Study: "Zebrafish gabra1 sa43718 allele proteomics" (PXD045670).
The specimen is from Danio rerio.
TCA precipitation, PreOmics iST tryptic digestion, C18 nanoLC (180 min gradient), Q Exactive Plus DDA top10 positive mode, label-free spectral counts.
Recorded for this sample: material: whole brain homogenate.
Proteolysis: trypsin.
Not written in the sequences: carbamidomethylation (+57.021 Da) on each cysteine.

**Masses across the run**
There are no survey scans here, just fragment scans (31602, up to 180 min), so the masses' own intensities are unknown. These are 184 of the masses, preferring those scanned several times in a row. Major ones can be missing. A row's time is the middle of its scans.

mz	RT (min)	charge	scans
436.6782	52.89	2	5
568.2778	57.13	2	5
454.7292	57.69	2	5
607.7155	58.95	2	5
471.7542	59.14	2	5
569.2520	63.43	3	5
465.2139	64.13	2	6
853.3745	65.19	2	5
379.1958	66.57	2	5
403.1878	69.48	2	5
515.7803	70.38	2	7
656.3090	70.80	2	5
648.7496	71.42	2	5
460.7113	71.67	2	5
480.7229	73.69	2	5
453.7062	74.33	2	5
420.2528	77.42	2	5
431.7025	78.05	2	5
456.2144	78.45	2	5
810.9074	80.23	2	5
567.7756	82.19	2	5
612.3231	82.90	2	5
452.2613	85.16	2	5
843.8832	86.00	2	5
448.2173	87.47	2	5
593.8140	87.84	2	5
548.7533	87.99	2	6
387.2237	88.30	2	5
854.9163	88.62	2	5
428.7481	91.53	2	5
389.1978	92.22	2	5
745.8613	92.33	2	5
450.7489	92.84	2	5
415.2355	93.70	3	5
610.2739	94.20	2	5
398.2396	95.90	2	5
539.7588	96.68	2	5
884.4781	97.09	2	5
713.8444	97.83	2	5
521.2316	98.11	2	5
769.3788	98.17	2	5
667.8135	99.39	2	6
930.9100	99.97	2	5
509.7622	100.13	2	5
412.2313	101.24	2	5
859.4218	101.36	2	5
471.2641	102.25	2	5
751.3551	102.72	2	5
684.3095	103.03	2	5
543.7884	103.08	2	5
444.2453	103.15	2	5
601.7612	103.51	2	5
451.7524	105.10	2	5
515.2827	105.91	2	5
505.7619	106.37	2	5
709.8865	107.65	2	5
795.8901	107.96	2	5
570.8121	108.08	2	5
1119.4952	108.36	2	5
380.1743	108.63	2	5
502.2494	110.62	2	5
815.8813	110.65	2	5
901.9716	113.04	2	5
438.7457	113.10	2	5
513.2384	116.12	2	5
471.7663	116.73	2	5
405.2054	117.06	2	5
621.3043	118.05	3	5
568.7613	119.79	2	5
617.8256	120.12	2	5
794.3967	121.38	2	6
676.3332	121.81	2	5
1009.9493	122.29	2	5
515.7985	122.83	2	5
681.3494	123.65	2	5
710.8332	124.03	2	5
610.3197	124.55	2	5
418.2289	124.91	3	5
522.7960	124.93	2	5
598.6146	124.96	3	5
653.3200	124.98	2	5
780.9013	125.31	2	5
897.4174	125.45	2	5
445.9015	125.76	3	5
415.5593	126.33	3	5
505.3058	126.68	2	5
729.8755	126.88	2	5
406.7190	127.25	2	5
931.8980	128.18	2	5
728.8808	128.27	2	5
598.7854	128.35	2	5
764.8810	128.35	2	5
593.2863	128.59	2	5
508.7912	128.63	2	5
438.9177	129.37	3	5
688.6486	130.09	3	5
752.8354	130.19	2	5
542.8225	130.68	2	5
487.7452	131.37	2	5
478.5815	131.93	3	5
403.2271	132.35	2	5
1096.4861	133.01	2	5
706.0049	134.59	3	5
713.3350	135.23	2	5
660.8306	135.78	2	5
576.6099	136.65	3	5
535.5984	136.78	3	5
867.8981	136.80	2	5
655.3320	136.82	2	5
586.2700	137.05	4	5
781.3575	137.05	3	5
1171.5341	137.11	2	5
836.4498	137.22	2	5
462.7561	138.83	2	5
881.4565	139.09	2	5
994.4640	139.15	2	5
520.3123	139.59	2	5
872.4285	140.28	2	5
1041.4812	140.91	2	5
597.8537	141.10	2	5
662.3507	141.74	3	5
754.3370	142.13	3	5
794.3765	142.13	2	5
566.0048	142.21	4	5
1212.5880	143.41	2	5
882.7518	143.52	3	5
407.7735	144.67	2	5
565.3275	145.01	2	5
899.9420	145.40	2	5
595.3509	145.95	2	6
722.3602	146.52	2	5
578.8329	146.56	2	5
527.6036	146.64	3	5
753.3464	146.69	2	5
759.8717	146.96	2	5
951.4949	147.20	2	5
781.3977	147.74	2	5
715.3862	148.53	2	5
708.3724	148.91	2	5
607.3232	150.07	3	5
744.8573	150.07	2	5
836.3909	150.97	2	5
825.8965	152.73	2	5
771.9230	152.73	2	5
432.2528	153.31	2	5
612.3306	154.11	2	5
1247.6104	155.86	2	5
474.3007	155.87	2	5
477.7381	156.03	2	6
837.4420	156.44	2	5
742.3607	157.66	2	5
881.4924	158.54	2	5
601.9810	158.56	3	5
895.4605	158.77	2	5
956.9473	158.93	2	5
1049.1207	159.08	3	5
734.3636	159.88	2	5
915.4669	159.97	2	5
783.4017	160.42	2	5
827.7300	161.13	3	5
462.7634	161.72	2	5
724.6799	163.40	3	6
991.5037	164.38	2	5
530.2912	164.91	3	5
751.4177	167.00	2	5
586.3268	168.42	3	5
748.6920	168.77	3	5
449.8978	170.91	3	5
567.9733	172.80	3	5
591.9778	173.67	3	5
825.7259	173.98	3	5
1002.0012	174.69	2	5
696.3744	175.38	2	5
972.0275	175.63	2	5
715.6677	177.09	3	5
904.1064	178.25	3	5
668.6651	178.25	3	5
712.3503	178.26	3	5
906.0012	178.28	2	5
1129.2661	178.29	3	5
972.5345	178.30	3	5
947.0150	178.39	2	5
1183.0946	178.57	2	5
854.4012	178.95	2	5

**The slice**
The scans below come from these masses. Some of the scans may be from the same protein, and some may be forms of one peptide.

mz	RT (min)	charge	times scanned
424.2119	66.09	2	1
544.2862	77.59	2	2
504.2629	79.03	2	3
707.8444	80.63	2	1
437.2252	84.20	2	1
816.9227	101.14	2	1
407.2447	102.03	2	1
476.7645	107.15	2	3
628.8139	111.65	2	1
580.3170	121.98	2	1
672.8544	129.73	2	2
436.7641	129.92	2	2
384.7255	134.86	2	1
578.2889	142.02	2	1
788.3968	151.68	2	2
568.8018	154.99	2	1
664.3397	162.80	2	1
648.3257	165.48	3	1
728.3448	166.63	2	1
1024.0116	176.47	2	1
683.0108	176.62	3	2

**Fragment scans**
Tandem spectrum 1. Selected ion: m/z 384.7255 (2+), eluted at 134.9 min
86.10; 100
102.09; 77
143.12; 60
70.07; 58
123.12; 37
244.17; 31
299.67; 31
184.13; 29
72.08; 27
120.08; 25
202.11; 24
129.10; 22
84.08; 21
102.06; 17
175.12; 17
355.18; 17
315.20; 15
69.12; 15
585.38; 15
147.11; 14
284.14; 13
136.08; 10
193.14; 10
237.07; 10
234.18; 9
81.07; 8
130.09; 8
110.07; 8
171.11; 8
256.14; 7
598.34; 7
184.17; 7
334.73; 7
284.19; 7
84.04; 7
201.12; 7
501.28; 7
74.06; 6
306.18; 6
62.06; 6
Call: GLPWAPK (prob. 99%)
From: Striatin-interacting protein 1 homolog (strip1, Q803T2)
Peak assignments: [(70.07, "Imm-P"), (84.08, "Imm-K-NH3"), (86.10, "Imm-L/I"), (129.10, "y1-H2O"), (130.09, "y1-NH3"), (143.12, "a2"), (147.11, "y1"), (171.11, "b2"), (244.17, "y2"), (256.14, "int(PW-CO)"), (284.14, "int(PW)"), (299.67, "y5(2+)"), (315.20, "y3"), (355.18, "int(PWA)"), (501.28, "y4"), (598.34, "y5")]

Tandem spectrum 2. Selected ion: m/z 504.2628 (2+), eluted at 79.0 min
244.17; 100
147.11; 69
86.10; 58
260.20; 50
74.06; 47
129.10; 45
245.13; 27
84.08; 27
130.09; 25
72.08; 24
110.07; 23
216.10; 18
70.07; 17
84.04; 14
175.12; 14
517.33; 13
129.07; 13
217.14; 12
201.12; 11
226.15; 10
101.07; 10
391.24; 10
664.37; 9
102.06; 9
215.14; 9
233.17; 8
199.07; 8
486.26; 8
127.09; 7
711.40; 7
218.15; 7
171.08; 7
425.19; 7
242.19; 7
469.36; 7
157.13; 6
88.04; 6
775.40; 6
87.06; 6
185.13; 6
Call: TNQM[Oxidation]GSIIK (prob. 99%)
From: Protein RUFY3 isoform X1 (rufy3, A0AC58JIY8)
Peak assignments: [(74.06, "a1"), (84.04, "Imm-Q-NH3"), (84.08, "Imm-K-NH3"), (86.10, "Imm-L/I"), (87.06, "Imm-N"), (101.07, "Imm-Q"), (129.10, "y1-H2O"), (130.09, "y1-NH3"), (147.11, "y1"), (199.07, "b2-NH3"), (216.10, "b2"), (242.19, "y2-H2O"), (260.20, "y2"), (517.33, "y5"), (664.37, "y6"), (775.40, "y7-NH3")]

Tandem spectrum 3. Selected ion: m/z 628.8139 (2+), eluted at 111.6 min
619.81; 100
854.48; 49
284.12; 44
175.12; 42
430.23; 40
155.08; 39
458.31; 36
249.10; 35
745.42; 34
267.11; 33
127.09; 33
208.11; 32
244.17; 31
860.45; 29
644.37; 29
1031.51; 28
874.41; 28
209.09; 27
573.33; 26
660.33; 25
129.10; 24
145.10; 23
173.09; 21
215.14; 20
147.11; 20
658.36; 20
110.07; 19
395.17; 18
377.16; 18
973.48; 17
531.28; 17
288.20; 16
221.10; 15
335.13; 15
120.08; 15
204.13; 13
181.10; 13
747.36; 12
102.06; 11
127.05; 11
Call: QPGNDTADAVLR (prob. 99%)
From: Prefoldin subunit 3 (vbp1, Q503D5)
Peak assignments: [(175.12, "y1"), (208.11, "b2-H2O"), (209.09, "b2-NH3"), (288.20, "y2"), (458.31, "y4"), (573.33, "y5"), (619.81, "parent-H2O(2+)"), (644.37, "y6"), (745.42, "y7"), (860.45, "y8"), (1031.51, "y10")]

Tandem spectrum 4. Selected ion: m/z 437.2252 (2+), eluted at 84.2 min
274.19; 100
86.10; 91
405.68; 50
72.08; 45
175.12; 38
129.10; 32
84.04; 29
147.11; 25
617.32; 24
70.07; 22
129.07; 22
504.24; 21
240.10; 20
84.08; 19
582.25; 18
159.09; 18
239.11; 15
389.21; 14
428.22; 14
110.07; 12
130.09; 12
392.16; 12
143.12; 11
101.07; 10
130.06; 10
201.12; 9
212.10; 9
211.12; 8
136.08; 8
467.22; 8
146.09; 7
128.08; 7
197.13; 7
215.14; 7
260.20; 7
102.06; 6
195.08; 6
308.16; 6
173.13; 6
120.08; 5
Call: QQLDDVR (prob. 99%)
From: Protein RUFY3 isoform X1 (rufy3, A0AC58JIY8)
Peak assignments: [(72.08, "Imm-V"), (84.04, "Imm-Q-NH3"), (86.10, "Imm-L/I"), (101.07, "a1"), (175.12, "y1"), (239.11, "b2-H2O"), (240.10, "b2-NH3"), (274.19, "y2"), (389.21, "y3"), (428.22, "parent-H2O(2+)"), (467.22, "b4-H2O"), (504.24, "y4"), (582.25, "b5-H2O"), (617.32, "y5")]

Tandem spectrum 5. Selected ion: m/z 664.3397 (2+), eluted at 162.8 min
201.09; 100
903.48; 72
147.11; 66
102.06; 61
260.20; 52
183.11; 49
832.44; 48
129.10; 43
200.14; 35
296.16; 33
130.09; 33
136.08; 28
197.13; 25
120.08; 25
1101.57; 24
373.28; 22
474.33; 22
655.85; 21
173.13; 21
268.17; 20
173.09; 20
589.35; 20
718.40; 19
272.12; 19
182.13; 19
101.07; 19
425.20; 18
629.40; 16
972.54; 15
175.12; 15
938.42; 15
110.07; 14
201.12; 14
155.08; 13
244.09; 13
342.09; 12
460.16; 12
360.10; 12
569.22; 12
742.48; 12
Call: [Gln->pyro-Glu]-QLAEANEDTILK (prob. 99%)
From: ATP synthase F(0) complex subunit e, mitochondrial (atp5meb, Q08C42)
Peak assignments: [(101.07, "Imm-Q"), (102.06, "Imm-E"), (129.10, "y1-H2O"), (130.09, "y1-NH3"), (147.11, "y1"), (173.09, "int(AE-CO)"), (197.13, "a2"), (201.09, "int(AE)"), (244.09, "int(NE)"), (260.20, "y2"), (268.17, "a3"), (272.12, "int(AEA)"), (296.16, "b3"), (373.28, "y3"), (425.20, "b4"), (460.16, "int(NEDT)"), (474.33, "y4"), (589.35, "y5"), (718.40, "y6"), (832.44, "y7"), (903.48, "y8")]
Probably mixed in: QVEDDIQQLLK/2 at m/z 664.86, with y5 629.40, y6 742.48, y8 972.54, y9 1101.57

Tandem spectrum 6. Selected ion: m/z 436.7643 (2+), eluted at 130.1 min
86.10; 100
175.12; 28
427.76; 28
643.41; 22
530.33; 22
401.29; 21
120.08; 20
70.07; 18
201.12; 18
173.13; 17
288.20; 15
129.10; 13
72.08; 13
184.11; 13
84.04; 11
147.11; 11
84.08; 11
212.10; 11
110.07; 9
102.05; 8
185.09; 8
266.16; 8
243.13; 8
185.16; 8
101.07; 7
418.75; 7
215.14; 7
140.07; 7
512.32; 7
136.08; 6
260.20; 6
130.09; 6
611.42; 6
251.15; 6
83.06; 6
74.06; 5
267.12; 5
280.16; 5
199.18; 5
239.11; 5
Call: QTLEILR (prob. 95%)
From: Prefoldin subunit 3 (vbp1, Q503D5)
Peak assignments: [(74.06, "Imm-T"), (84.04, "Imm-E-H2O"), (86.10, "Imm-L/I"), (101.07, "a1"), (102.05, "Imm-E"), (175.12, "y1"), (212.10, "b2-H2O"), (215.14, "int(TL)"), (243.13, "int(LE)"), (288.20, "y2"), (401.29, "y3"), (427.76, "parent-H2O(2+)"), (512.32, "y4-H2O"), (530.33, "y4"), (643.41, "y5")]

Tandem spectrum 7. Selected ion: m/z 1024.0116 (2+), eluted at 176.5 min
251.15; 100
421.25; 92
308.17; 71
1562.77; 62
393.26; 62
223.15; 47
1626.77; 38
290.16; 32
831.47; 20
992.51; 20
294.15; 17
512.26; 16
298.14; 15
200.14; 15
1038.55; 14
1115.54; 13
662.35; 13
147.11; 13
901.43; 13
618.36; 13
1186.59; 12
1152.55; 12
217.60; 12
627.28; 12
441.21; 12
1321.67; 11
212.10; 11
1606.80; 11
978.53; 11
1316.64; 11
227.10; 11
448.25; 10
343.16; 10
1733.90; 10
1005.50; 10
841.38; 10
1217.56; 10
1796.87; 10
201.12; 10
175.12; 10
Call: HLGIPEAIFVEDVDAFM[Oxidation]K (prob. 99%)
From: Prefoldin subunit 3 (vbp1, Q503D5)
Peak assignments: [(147.11, "y1"), (223.15, "a2"), (227.10, "int(PE)"), (251.15, "b2"), (290.16, "b3-H2O"), (294.15, "y2"), (298.14, "int(PEA)"), (308.17, "b3"), (393.26, "a4"), (421.25, "b4"), (441.21, "y3"), (448.25, "y4-CH4SO"), (512.26, "y4"), (627.28, "y5"), (662.35, "y6-CH4SO"), (831.47, "b8"), (841.38, "y7"), (978.53, "b9"), (1152.55, "y10-CH4SO"), (1321.67, "b12"), (1562.77, "y14-CH4SO"), (1606.80, "b15"), (1626.77, "y14"), (1796.87, "y16")]

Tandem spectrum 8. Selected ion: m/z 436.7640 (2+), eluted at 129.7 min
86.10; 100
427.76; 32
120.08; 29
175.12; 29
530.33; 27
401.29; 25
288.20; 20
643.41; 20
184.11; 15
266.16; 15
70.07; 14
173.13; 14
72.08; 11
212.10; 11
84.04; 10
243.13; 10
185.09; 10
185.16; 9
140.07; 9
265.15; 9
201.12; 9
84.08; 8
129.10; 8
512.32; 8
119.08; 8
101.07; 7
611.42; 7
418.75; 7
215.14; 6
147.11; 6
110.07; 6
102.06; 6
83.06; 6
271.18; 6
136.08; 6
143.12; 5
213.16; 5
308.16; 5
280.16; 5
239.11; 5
Same precursor as scan 6 and at about the same time. Recurring here: scan 6's y1, y2, y3, y4 and y5.
Call: QTLEILR (prob. 98%)
From: Prefoldin subunit 3 (vbp1, Q503D5)
Peak assignments: [(84.04, "Imm-E-H2O"), (86.10, "Imm-L/I"), (101.07, "a1"), (102.06, "Imm-E"), (175.12, "y1"), (212.10, "b2-H2O"), (215.14, "int(TL)"), (243.13, "int(LE)"), (271.18, "y2-NH3"), (288.20, "y2"), (401.29, "y3"), (427.76, "parent-H2O(2+)"), (512.32, "y4-H2O"), (530.33, "y4"), (643.41, "y5")]

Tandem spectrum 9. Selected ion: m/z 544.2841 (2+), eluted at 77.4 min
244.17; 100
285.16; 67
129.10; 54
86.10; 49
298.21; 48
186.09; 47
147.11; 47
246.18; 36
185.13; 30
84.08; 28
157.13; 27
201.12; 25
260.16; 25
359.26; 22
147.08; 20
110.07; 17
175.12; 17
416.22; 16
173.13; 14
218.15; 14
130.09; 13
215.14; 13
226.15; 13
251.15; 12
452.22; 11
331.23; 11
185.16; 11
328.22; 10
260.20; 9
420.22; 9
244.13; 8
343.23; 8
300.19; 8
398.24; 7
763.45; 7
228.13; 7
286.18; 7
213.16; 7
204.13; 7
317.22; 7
Call: AIPNNQVM[Oxidation]GK (prob. 65%); GTYREYLGK at M+1 (prob. 10%); something unlisted (prob. 25%)
More than one peptide fits the precursor and some of the fragments.
From: Endothelial differentiation-related factor 1 homolog (edf1, Q6PBY3), if the peptide is right
Peak assignments (best match): [(84.08, "Imm-K-NH3"), (86.10, "Imm-L/I"), (129.10, "y1-H2O"), (130.09, "y1-NH3"), (147.11, "y1"), (157.13, "a2"), (185.13, "b2"), (204.13, "y2"), (420.22, "y8-CH4SO(2+)"), (452.22, "y8(2+)")]

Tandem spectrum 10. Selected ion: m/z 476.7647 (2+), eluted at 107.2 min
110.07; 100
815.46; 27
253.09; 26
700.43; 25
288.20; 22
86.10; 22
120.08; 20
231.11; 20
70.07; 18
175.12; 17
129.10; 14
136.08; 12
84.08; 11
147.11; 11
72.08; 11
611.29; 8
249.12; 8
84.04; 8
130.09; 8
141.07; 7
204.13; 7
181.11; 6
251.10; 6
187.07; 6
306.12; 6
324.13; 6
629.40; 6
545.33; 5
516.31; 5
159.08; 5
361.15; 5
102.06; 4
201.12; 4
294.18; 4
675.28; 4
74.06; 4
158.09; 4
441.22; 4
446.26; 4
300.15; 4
Call: HDALVELR (prob. 99%)
From: Protein RUFY3 isoform X1 (rufy3, A0AC58JIY8)
Peak assignments: [(72.08, "Imm-V"), (84.04, "Imm-E-H2O"), (86.10, "Imm-L/I"), (102.06, "Imm-E"), (110.07, "Imm-H"), (158.09, "y1-NH3"), (159.08, "int(DA-CO)"), (175.12, "y1"), (187.07, "int(DA)"), (253.09, "b2"), (288.20, "y2"), (300.15, "int(DAL)"), (306.12, "b3-H2O"), (324.13, "b3"), (516.31, "y4"), (629.40, "y5"), (700.43, "y6"), (815.46, "y7")]

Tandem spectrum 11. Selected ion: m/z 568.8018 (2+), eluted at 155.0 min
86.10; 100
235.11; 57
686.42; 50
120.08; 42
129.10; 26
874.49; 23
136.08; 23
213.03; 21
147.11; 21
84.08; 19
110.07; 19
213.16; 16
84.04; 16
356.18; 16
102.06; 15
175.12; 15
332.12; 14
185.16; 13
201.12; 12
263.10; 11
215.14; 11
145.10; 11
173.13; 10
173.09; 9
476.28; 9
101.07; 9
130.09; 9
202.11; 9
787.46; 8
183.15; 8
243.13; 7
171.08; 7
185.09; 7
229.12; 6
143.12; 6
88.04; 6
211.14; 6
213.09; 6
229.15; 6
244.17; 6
Call: DFSTPLTISR (prob. 99%)
From: PDZ and LIM domain protein 4 (pdlim4, Q0PWB9)
Peak assignments: [(86.10, "Imm-L/I"), (88.04, "a1"), (120.08, "Imm-F"), (173.13, "int(IS-CO)"), (175.12, "y1"), (183.15, "int(PL-CO)"), (201.12, "int(IS)"), (211.14, "int(PL)"), (215.14, "int(LT)"), (235.11, "a2"), (263.10, "b2"), (332.12, "b3-H2O"), (476.28, "y4"), (686.42, "y6"), (787.46, "y7"), (874.49, "y8")]

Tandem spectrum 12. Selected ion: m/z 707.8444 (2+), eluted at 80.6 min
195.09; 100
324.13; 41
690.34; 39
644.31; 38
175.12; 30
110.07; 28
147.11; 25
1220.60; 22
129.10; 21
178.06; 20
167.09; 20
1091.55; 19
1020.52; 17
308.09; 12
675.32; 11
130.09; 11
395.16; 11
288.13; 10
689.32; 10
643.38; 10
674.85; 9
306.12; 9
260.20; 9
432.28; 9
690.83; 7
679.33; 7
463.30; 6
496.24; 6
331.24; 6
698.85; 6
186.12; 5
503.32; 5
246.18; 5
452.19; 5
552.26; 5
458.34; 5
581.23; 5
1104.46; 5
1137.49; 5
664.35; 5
Call: GHEAGEETTATAIK (prob. 99%)
From: Sodium-coupled neutral amino acid transporter 3a (slc38a3a, A5PLD2)
Peak assignments: [(110.07, "Imm-H"), (129.10, "y1-H2O"), (130.09, "y1-NH3"), (147.11, "y1"), (167.09, "a2"), (195.09, "b2"), (260.20, "y2"), (306.12, "b3-H2O"), (324.13, "b3"), (331.24, "y3"), (395.16, "b4"), (432.28, "y4"), (452.19, "b5"), (503.32, "y5"), (581.23, "b6"), (679.33, "y13(2+)"), (698.85, "parent-H2O(2+)"), (1020.52, "y10"), (1091.55, "y11"), (1137.49, "b12-H2O"), (1220.60, "y12")]

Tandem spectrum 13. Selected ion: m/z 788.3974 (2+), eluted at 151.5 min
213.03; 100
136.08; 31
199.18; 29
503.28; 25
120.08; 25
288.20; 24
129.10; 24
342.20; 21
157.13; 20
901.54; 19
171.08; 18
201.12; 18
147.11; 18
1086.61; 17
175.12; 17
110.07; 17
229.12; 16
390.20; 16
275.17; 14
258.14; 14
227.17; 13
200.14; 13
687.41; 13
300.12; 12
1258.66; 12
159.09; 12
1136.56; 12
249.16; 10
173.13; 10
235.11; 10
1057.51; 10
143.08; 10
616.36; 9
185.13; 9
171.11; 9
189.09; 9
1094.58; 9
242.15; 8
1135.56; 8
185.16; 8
Call: STEGDGQITAILDQK (prob. 99%)
From: Protein RUFY3 isoform X1 (rufy3, A0AC58JIY8)
Peak assignments: [(129.10, "y1-H2O"), (147.11, "y1"), (171.08, "b2-H2O"), (189.09, "b2"), (258.14, "y2-NH3"), (275.17, "y2"), (300.12, "b3-H2O"), (342.20, "int(ILD)"), (390.20, "y3"), (503.28, "y4"), (616.36, "y5"), (687.41, "y6"), (901.54, "y8"), (1086.61, "y10"), (1258.66, "y12")]

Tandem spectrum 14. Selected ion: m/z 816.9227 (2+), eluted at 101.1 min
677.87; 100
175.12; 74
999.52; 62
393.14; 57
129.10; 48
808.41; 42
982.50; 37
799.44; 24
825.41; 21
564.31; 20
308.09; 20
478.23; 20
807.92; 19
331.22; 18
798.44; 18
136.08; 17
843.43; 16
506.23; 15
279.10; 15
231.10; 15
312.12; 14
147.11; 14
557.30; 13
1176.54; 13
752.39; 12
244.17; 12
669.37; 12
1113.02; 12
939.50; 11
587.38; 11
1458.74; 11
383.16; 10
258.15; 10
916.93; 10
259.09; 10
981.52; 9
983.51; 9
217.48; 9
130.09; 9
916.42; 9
Call: YDNLKPIAEEERR (prob. 99%)
From: ATP synthase F(0) complex subunit e, mitochondrial (atp5meb, Q08C42)
Peak assignments: [(136.08, "Imm-Y"), (175.12, "y1"), (231.10, "int(EE-CO)"), (259.09, "int(EE)"), (279.10, "b2"), (331.22, "y2"), (393.14, "b3"), (478.23, "a4"), (506.23, "b4"), (564.31, "y9(2+)"), (669.37, "y11-NH3(2+)"), (677.87, "y11(2+)"), (807.92, "parent-H2O(2+)"), (808.41, "parent-NH3(2+)"), (981.52, "y8-H2O"), (982.50, "y8-NH3"), (999.52, "y8"), (1458.74, "b12")]

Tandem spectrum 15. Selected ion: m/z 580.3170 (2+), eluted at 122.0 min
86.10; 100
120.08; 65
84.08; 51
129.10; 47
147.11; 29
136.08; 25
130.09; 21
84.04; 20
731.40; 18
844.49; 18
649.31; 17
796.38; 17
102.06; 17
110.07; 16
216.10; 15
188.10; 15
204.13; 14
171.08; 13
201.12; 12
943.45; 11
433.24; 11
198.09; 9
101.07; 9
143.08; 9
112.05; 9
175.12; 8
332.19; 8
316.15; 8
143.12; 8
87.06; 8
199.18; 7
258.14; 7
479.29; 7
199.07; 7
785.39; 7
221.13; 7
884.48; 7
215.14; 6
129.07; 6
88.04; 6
Call: SDIIGRLEEK (prob. 85%); something unlisted (prob. 15%)
From: Protein RUFY3 isoform X1 (rufy3, A0AC58JIY8)
Peak assignments: [(84.04, "Imm-E-H2O"), (84.08, "Imm-K-NH3"), (86.10, "Imm-L/I"), (88.04, "Imm-D"), (102.06, "Imm-E"), (129.10, "y1-H2O"), (130.09, "y1-NH3"), (147.11, "y1"), (258.14, "y2-H2O"), (316.15, "b3"), (479.29, "y8(2+)"), (731.40, "y6"), (844.49, "y7"), (884.48, "b8")]

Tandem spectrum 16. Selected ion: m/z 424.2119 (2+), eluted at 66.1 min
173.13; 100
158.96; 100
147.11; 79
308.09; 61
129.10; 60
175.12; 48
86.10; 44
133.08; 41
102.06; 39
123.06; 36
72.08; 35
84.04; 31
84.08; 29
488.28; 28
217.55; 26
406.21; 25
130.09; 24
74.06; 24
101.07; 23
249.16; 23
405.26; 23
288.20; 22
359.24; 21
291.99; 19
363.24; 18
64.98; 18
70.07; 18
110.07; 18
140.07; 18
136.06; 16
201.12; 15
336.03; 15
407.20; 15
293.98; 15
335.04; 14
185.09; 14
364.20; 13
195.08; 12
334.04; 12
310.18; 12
Call: ETEEAIR (prob. 65%); something unlisted (prob. 35%)
Peak assignments: [(74.06, "Imm-T"), (84.04, "Imm-E-H2O"), (86.10, "Imm-L/I"), (102.06, "a1"), (175.12, "y1"), (288.20, "y2"), (359.24, "y3"), (488.28, "y4")]

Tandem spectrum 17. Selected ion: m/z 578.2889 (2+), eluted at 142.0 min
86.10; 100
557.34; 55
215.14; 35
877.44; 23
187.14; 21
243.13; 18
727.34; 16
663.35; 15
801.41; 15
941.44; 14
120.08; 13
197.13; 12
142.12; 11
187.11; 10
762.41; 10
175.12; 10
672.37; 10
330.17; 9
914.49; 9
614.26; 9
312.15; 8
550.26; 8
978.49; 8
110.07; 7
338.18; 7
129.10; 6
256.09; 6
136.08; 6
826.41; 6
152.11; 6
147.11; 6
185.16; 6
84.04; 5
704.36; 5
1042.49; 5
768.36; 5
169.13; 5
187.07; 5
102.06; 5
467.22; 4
Call: LTDVLM[Oxidation]EYR (prob. 99%)
From: Si:ch211-197h24.6 (si:ch211-197h24.6, E9QIZ1)
Peak assignments: [(84.04, "Imm-E-H2O"), (86.10, "Imm-L/I"), (102.06, "Imm-E"), (136.08, "Imm-Y"), (175.12, "y1"), (187.14, "a2"), (197.13, "b2-H2O"), (215.14, "b2"), (312.15, "b3-H2O"), (330.17, "b3"), (338.18, "y2"), (467.22, "y3"), (550.26, "y4-CH4SO"), (614.26, "y4"), (663.35, "y5-CH4SO"), (727.34, "y5"), (762.41, "y6-CH4SO"), (826.41, "y6"), (877.44, "y7-CH4SO"), (941.44, "y7"), (978.49, "y8-CH4SO"), (1042.49, "y8")]
Probably mixed in: ELIEDPALTR/2 at m/z 578.81, with b2 243.13, y5 557.34, y6 672.37, y7 801.41, y8 914.49

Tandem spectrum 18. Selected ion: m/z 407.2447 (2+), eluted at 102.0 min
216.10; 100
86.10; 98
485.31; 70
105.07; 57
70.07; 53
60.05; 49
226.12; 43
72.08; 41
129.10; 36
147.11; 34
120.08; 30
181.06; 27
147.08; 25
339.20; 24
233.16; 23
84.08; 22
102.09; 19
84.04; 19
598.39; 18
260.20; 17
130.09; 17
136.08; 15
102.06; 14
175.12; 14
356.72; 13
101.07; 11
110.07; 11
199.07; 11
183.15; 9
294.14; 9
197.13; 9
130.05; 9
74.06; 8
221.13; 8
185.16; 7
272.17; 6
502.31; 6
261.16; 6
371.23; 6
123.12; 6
Call: SQIPQIK (prob. 98%)
From: Prefoldin subunit 3 (vbp1, Q503D5)
Peak assignments: [(60.05, "a1"), (70.07, "Imm-P"), (84.04, "Imm-Q-NH3"), (84.08, "Imm-K-NH3"), (86.10, "Imm-L/I"), (101.07, "Imm-Q"), (129.10, "y1-H2O"), (130.09, "y1-NH3"), (147.11, "y1"), (199.07, "b2-NH3"), (216.10, "b2"), (226.12, "int(PQ)"), (260.20, "y2"), (339.20, "int(QIP)"), (371.23, "y3-NH3"), (485.31, "y4"), (598.39, "y5")]

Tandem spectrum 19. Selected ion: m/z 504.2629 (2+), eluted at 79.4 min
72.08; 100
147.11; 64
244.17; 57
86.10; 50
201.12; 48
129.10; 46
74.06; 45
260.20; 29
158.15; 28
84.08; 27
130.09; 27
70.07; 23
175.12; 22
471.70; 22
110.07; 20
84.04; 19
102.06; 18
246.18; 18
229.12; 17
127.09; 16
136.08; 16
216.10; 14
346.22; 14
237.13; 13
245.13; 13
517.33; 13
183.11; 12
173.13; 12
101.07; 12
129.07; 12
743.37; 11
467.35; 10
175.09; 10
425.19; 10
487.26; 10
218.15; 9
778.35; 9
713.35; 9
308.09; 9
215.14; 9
The same precursor as scan 2 and at about the same time. The peaks in common include that scan's b2, y1, y2 and y5.
Call: TNQM[Oxidation]GSIIK (prob. 99%)
From: Protein RUFY3 isoform X1 (rufy3, A0AC58JIY8)
Peak assignments: [(74.06, "a1"), (84.04, "Imm-Q-NH3"), (84.08, "Imm-K-NH3"), (86.10, "Imm-L/I"), (101.07, "Imm-Q"), (129.10, "y1-H2O"), (130.09, "y1-NH3"), (147.11, "y1"), (216.10, "b2"), (260.20, "y2"), (517.33, "y5")]

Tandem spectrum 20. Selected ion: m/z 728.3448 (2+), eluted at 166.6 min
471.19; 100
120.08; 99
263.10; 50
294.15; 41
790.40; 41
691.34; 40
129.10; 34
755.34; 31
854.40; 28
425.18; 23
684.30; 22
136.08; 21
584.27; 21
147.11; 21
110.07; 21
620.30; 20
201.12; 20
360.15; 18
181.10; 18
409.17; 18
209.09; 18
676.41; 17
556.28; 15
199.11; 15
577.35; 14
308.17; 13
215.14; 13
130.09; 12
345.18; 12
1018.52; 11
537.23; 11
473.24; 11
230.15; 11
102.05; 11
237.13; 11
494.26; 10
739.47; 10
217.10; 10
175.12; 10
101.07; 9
Call: EPFDIVAFQDM[Oxidation]K (prob. 99%)
From: Si:ch211-197h24.6 (si:ch211-197h24.6, E9QIZ1)
Peak assignments: [(101.07, "Imm-Q"), (102.05, "a1"), (120.08, "Imm-F"), (129.10, "y1-H2O"), (130.09, "y1-NH3"), (147.11, "y1"), (199.11, "a2"), (209.09, "b2-H2O"), (230.15, "y2-CH4SO"), (263.10, "int(FD)"), (294.15, "y2"), (345.18, "y3-CH4SO"), (360.15, "int(PFD)"), (409.17, "y3"), (471.19, "b4-H2O"), (537.23, "y4"), (584.27, "b5-H2O"), (620.30, "y5-CH4SO"), (684.30, "y5"), (691.34, "y6-CH4SO"), (755.34, "y6"), (790.40, "y7-CH4SO"), (854.40, "y7"), (1018.52, "y9-CH4SO")]

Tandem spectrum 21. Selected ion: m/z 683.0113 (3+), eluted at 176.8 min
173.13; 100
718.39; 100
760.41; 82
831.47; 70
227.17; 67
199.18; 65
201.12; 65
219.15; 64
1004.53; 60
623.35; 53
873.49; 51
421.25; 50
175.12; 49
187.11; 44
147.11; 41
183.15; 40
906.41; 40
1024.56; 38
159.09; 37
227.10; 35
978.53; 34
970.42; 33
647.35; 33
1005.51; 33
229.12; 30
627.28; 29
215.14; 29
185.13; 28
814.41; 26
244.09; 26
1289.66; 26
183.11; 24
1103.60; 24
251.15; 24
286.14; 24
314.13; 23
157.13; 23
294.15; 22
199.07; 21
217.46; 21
The same neutral mass as scan 7, at another charge and at about the same time. The peaks in common include scan 7's b2, b4, b8, b9, y1, y2 and y5.
Call: HLGIPEAIFVEDVDAFM[Oxidation]K (prob. 99%)
From: Prefoldin subunit 3 (vbp1, Q503D5)
Peak assignments: [(147.11, "y1"), (251.15, "b2"), (286.14, "int(VDA)"), (294.15, "y2"), (421.25, "b4"), (627.28, "y5"), (647.35, "b6"), (718.39, "b7"), (831.47, "b8"), (906.41, "y8-CH4SO"), (970.42, "y8"), (978.53, "b9")]

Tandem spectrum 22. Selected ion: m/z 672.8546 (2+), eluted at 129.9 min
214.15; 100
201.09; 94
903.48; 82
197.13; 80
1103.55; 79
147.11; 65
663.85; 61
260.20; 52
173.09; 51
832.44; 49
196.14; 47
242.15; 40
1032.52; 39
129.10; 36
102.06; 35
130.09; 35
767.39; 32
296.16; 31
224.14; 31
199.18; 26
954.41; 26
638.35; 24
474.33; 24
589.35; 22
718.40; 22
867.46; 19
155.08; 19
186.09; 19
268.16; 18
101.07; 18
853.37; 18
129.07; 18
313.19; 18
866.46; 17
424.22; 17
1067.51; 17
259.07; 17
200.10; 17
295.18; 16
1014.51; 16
Compared with scan 5, the neutral mass is about 17.03 Da heavier. The peaks in common include that scan's y1, y2, y4, y5, y6, y7 and y8. Shifted by that mass: scan 5's b3 to 313.19.
Call: QLAEANEDTILK (prob. 99%)
From: ATP synthase F(0) complex subunit e, mitochondrial (atp5meb, Q08C42)
Peak assignments: [(101.07, "a1"), (102.06, "Imm-E"), (129.10, "y1-H2O"), (130.09, "y1-NH3"), (147.11, "y1"), (173.09, "int(AE-CO)"), (186.09, "int(AN)"), (201.09, "int(AE)"), (214.15, "a2"), (224.14, "b2-H2O"), (242.15, "b2"), (260.20, "y2"), (295.18, "b3-H2O"), (296.16, "b3-NH3"), (313.19, "b3"), (424.22, "b4-H2O"), (474.33, "y4"), (589.35, "y5"), (663.85, "parent-H2O(2+)"), (718.40, "y6"), (832.44, "y7"), (853.37, "b8-H2O"), (903.48, "y8"), (954.41, "b9-H2O"), (1014.51, "y9-H2O"), (1032.52, "y9"), (1067.51, "b10-H2O"), (1103.55, "y10")]

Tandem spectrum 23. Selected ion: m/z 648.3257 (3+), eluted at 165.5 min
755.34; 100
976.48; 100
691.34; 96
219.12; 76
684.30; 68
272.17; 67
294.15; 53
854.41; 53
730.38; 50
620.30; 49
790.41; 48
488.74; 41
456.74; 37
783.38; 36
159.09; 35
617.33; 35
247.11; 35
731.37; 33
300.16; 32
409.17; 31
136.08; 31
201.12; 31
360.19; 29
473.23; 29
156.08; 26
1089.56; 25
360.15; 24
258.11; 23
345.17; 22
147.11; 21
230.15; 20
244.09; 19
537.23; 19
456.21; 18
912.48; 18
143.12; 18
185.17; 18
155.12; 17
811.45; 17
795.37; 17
Relative to scan 20, the neutral mass is about 487.28 Da heavier. The peaks in common include scan 20's y1, y2, y3, y4, y5, y6 and y7.
Call: M[Oxidation]VLKEPFDIVAFQDM[Oxidation]K (prob. 99%)
From: Si:ch211-197h24.6 (si:ch211-197h24.6, E9QIZ1)
Peak assignments: [(147.11, "y1"), (219.12, "a2"), (230.15, "y2-CH4SO"), (244.09, "int(QD)"), (247.11, "b2"), (294.15, "y2"), (345.17, "y3-CH4SO"), (360.15, "int(PFD)"), (360.19, "b3"), (409.17, "y3"), (473.23, "y4-CH4SO"), (488.74, "b8(2+)"), (537.23, "y4"), (617.33, "b5"), (620.30, "y5-CH4SO"), (684.30, "y5"), (691.34, "y6-CH4SO"), (755.34, "y6"), (790.41, "y7-CH4SO"), (854.41, "y7"), (912.48, "b8-CH4SO"), (976.48, "b8"), (1089.56, "b9")]

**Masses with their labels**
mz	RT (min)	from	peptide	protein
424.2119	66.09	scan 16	ETEEAIR (uncertain)	-
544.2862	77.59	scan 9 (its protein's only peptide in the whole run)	AIPNNQVM[Oxidation]GK (uncertain)	edf1, if the peptide is right (rests on one peptide)
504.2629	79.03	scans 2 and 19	TNQM[Oxidation]GSIIK	rufy3
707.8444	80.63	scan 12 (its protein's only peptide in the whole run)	GHEAGEETTATAIK	slc38a3a (rests on one peptide)
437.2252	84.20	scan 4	QQLDDVR	rufy3
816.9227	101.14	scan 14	YDNLKPIAEEERR	atp5meb
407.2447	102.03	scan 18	SQIPQIK	vbp1
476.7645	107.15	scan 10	HDALVELR	rufy3
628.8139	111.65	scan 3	QPGNDTADAVLR	vbp1
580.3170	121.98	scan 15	SDIIGRLEEK	rufy3
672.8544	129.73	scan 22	QLAEANEDTILK	atp5meb
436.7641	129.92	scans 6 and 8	QTLEILR	vbp1
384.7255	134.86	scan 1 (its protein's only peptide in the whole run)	GLPWAPK	strip1 (rests on one peptide)
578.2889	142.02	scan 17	LTDVLM[Oxidation]EYR	si:ch211-197h24.6
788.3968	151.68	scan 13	STEGDGQITAILDQK	rufy3
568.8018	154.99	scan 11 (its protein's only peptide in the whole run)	DFSTPLTISR	pdlim4 (rests on one peptide)
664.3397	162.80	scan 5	[Gln->pyro-Glu]-QLAEANEDTILK	atp5meb
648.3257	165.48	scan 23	M[Oxidation]VLKEPFDIVAFQDM[Oxidation]K	si:ch211-197h24.6
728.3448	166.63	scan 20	EPFDIVAFQDM[Oxidation]K	si:ch211-197h24.6
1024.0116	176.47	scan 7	HLGIPEAIFVEDVDAFM[Oxidation]K	vbp1
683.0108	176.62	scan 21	HLGIPEAIFVEDVDAFM[Oxidation]K	vbp1

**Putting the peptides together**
- Scans 2, 4, 10, 13, 15 and 19: 5 peptides of Protein RUFY3 isoform X1 (rufy3, A0AC58JIY8). These scans cover residues 303-317, 441-455 and 476-494 of its 688 residues.
- Scans 3, 6, 7, 8, 18 and 21: 4 peptides of Prefoldin subunit 3 (vbp1, Q503D5). These scans cover residues 18-47 and 72-85 of its 195 residues.
- Scans 5, 14 and 22: 2 peptides of ATP synthase F(0) complex subunit e, mitochondrial (atp5meb, Q08C42). These scans cover residues 30-42 and 60-71 of its 71 residues.
- Scans 17, 20 and 23: 3 peptides of Si:ch211-197h24.6 (si:ch211-197h24.6, E9QIZ1). These scans cover residues 152-167 and 340-348 of its 391 residues.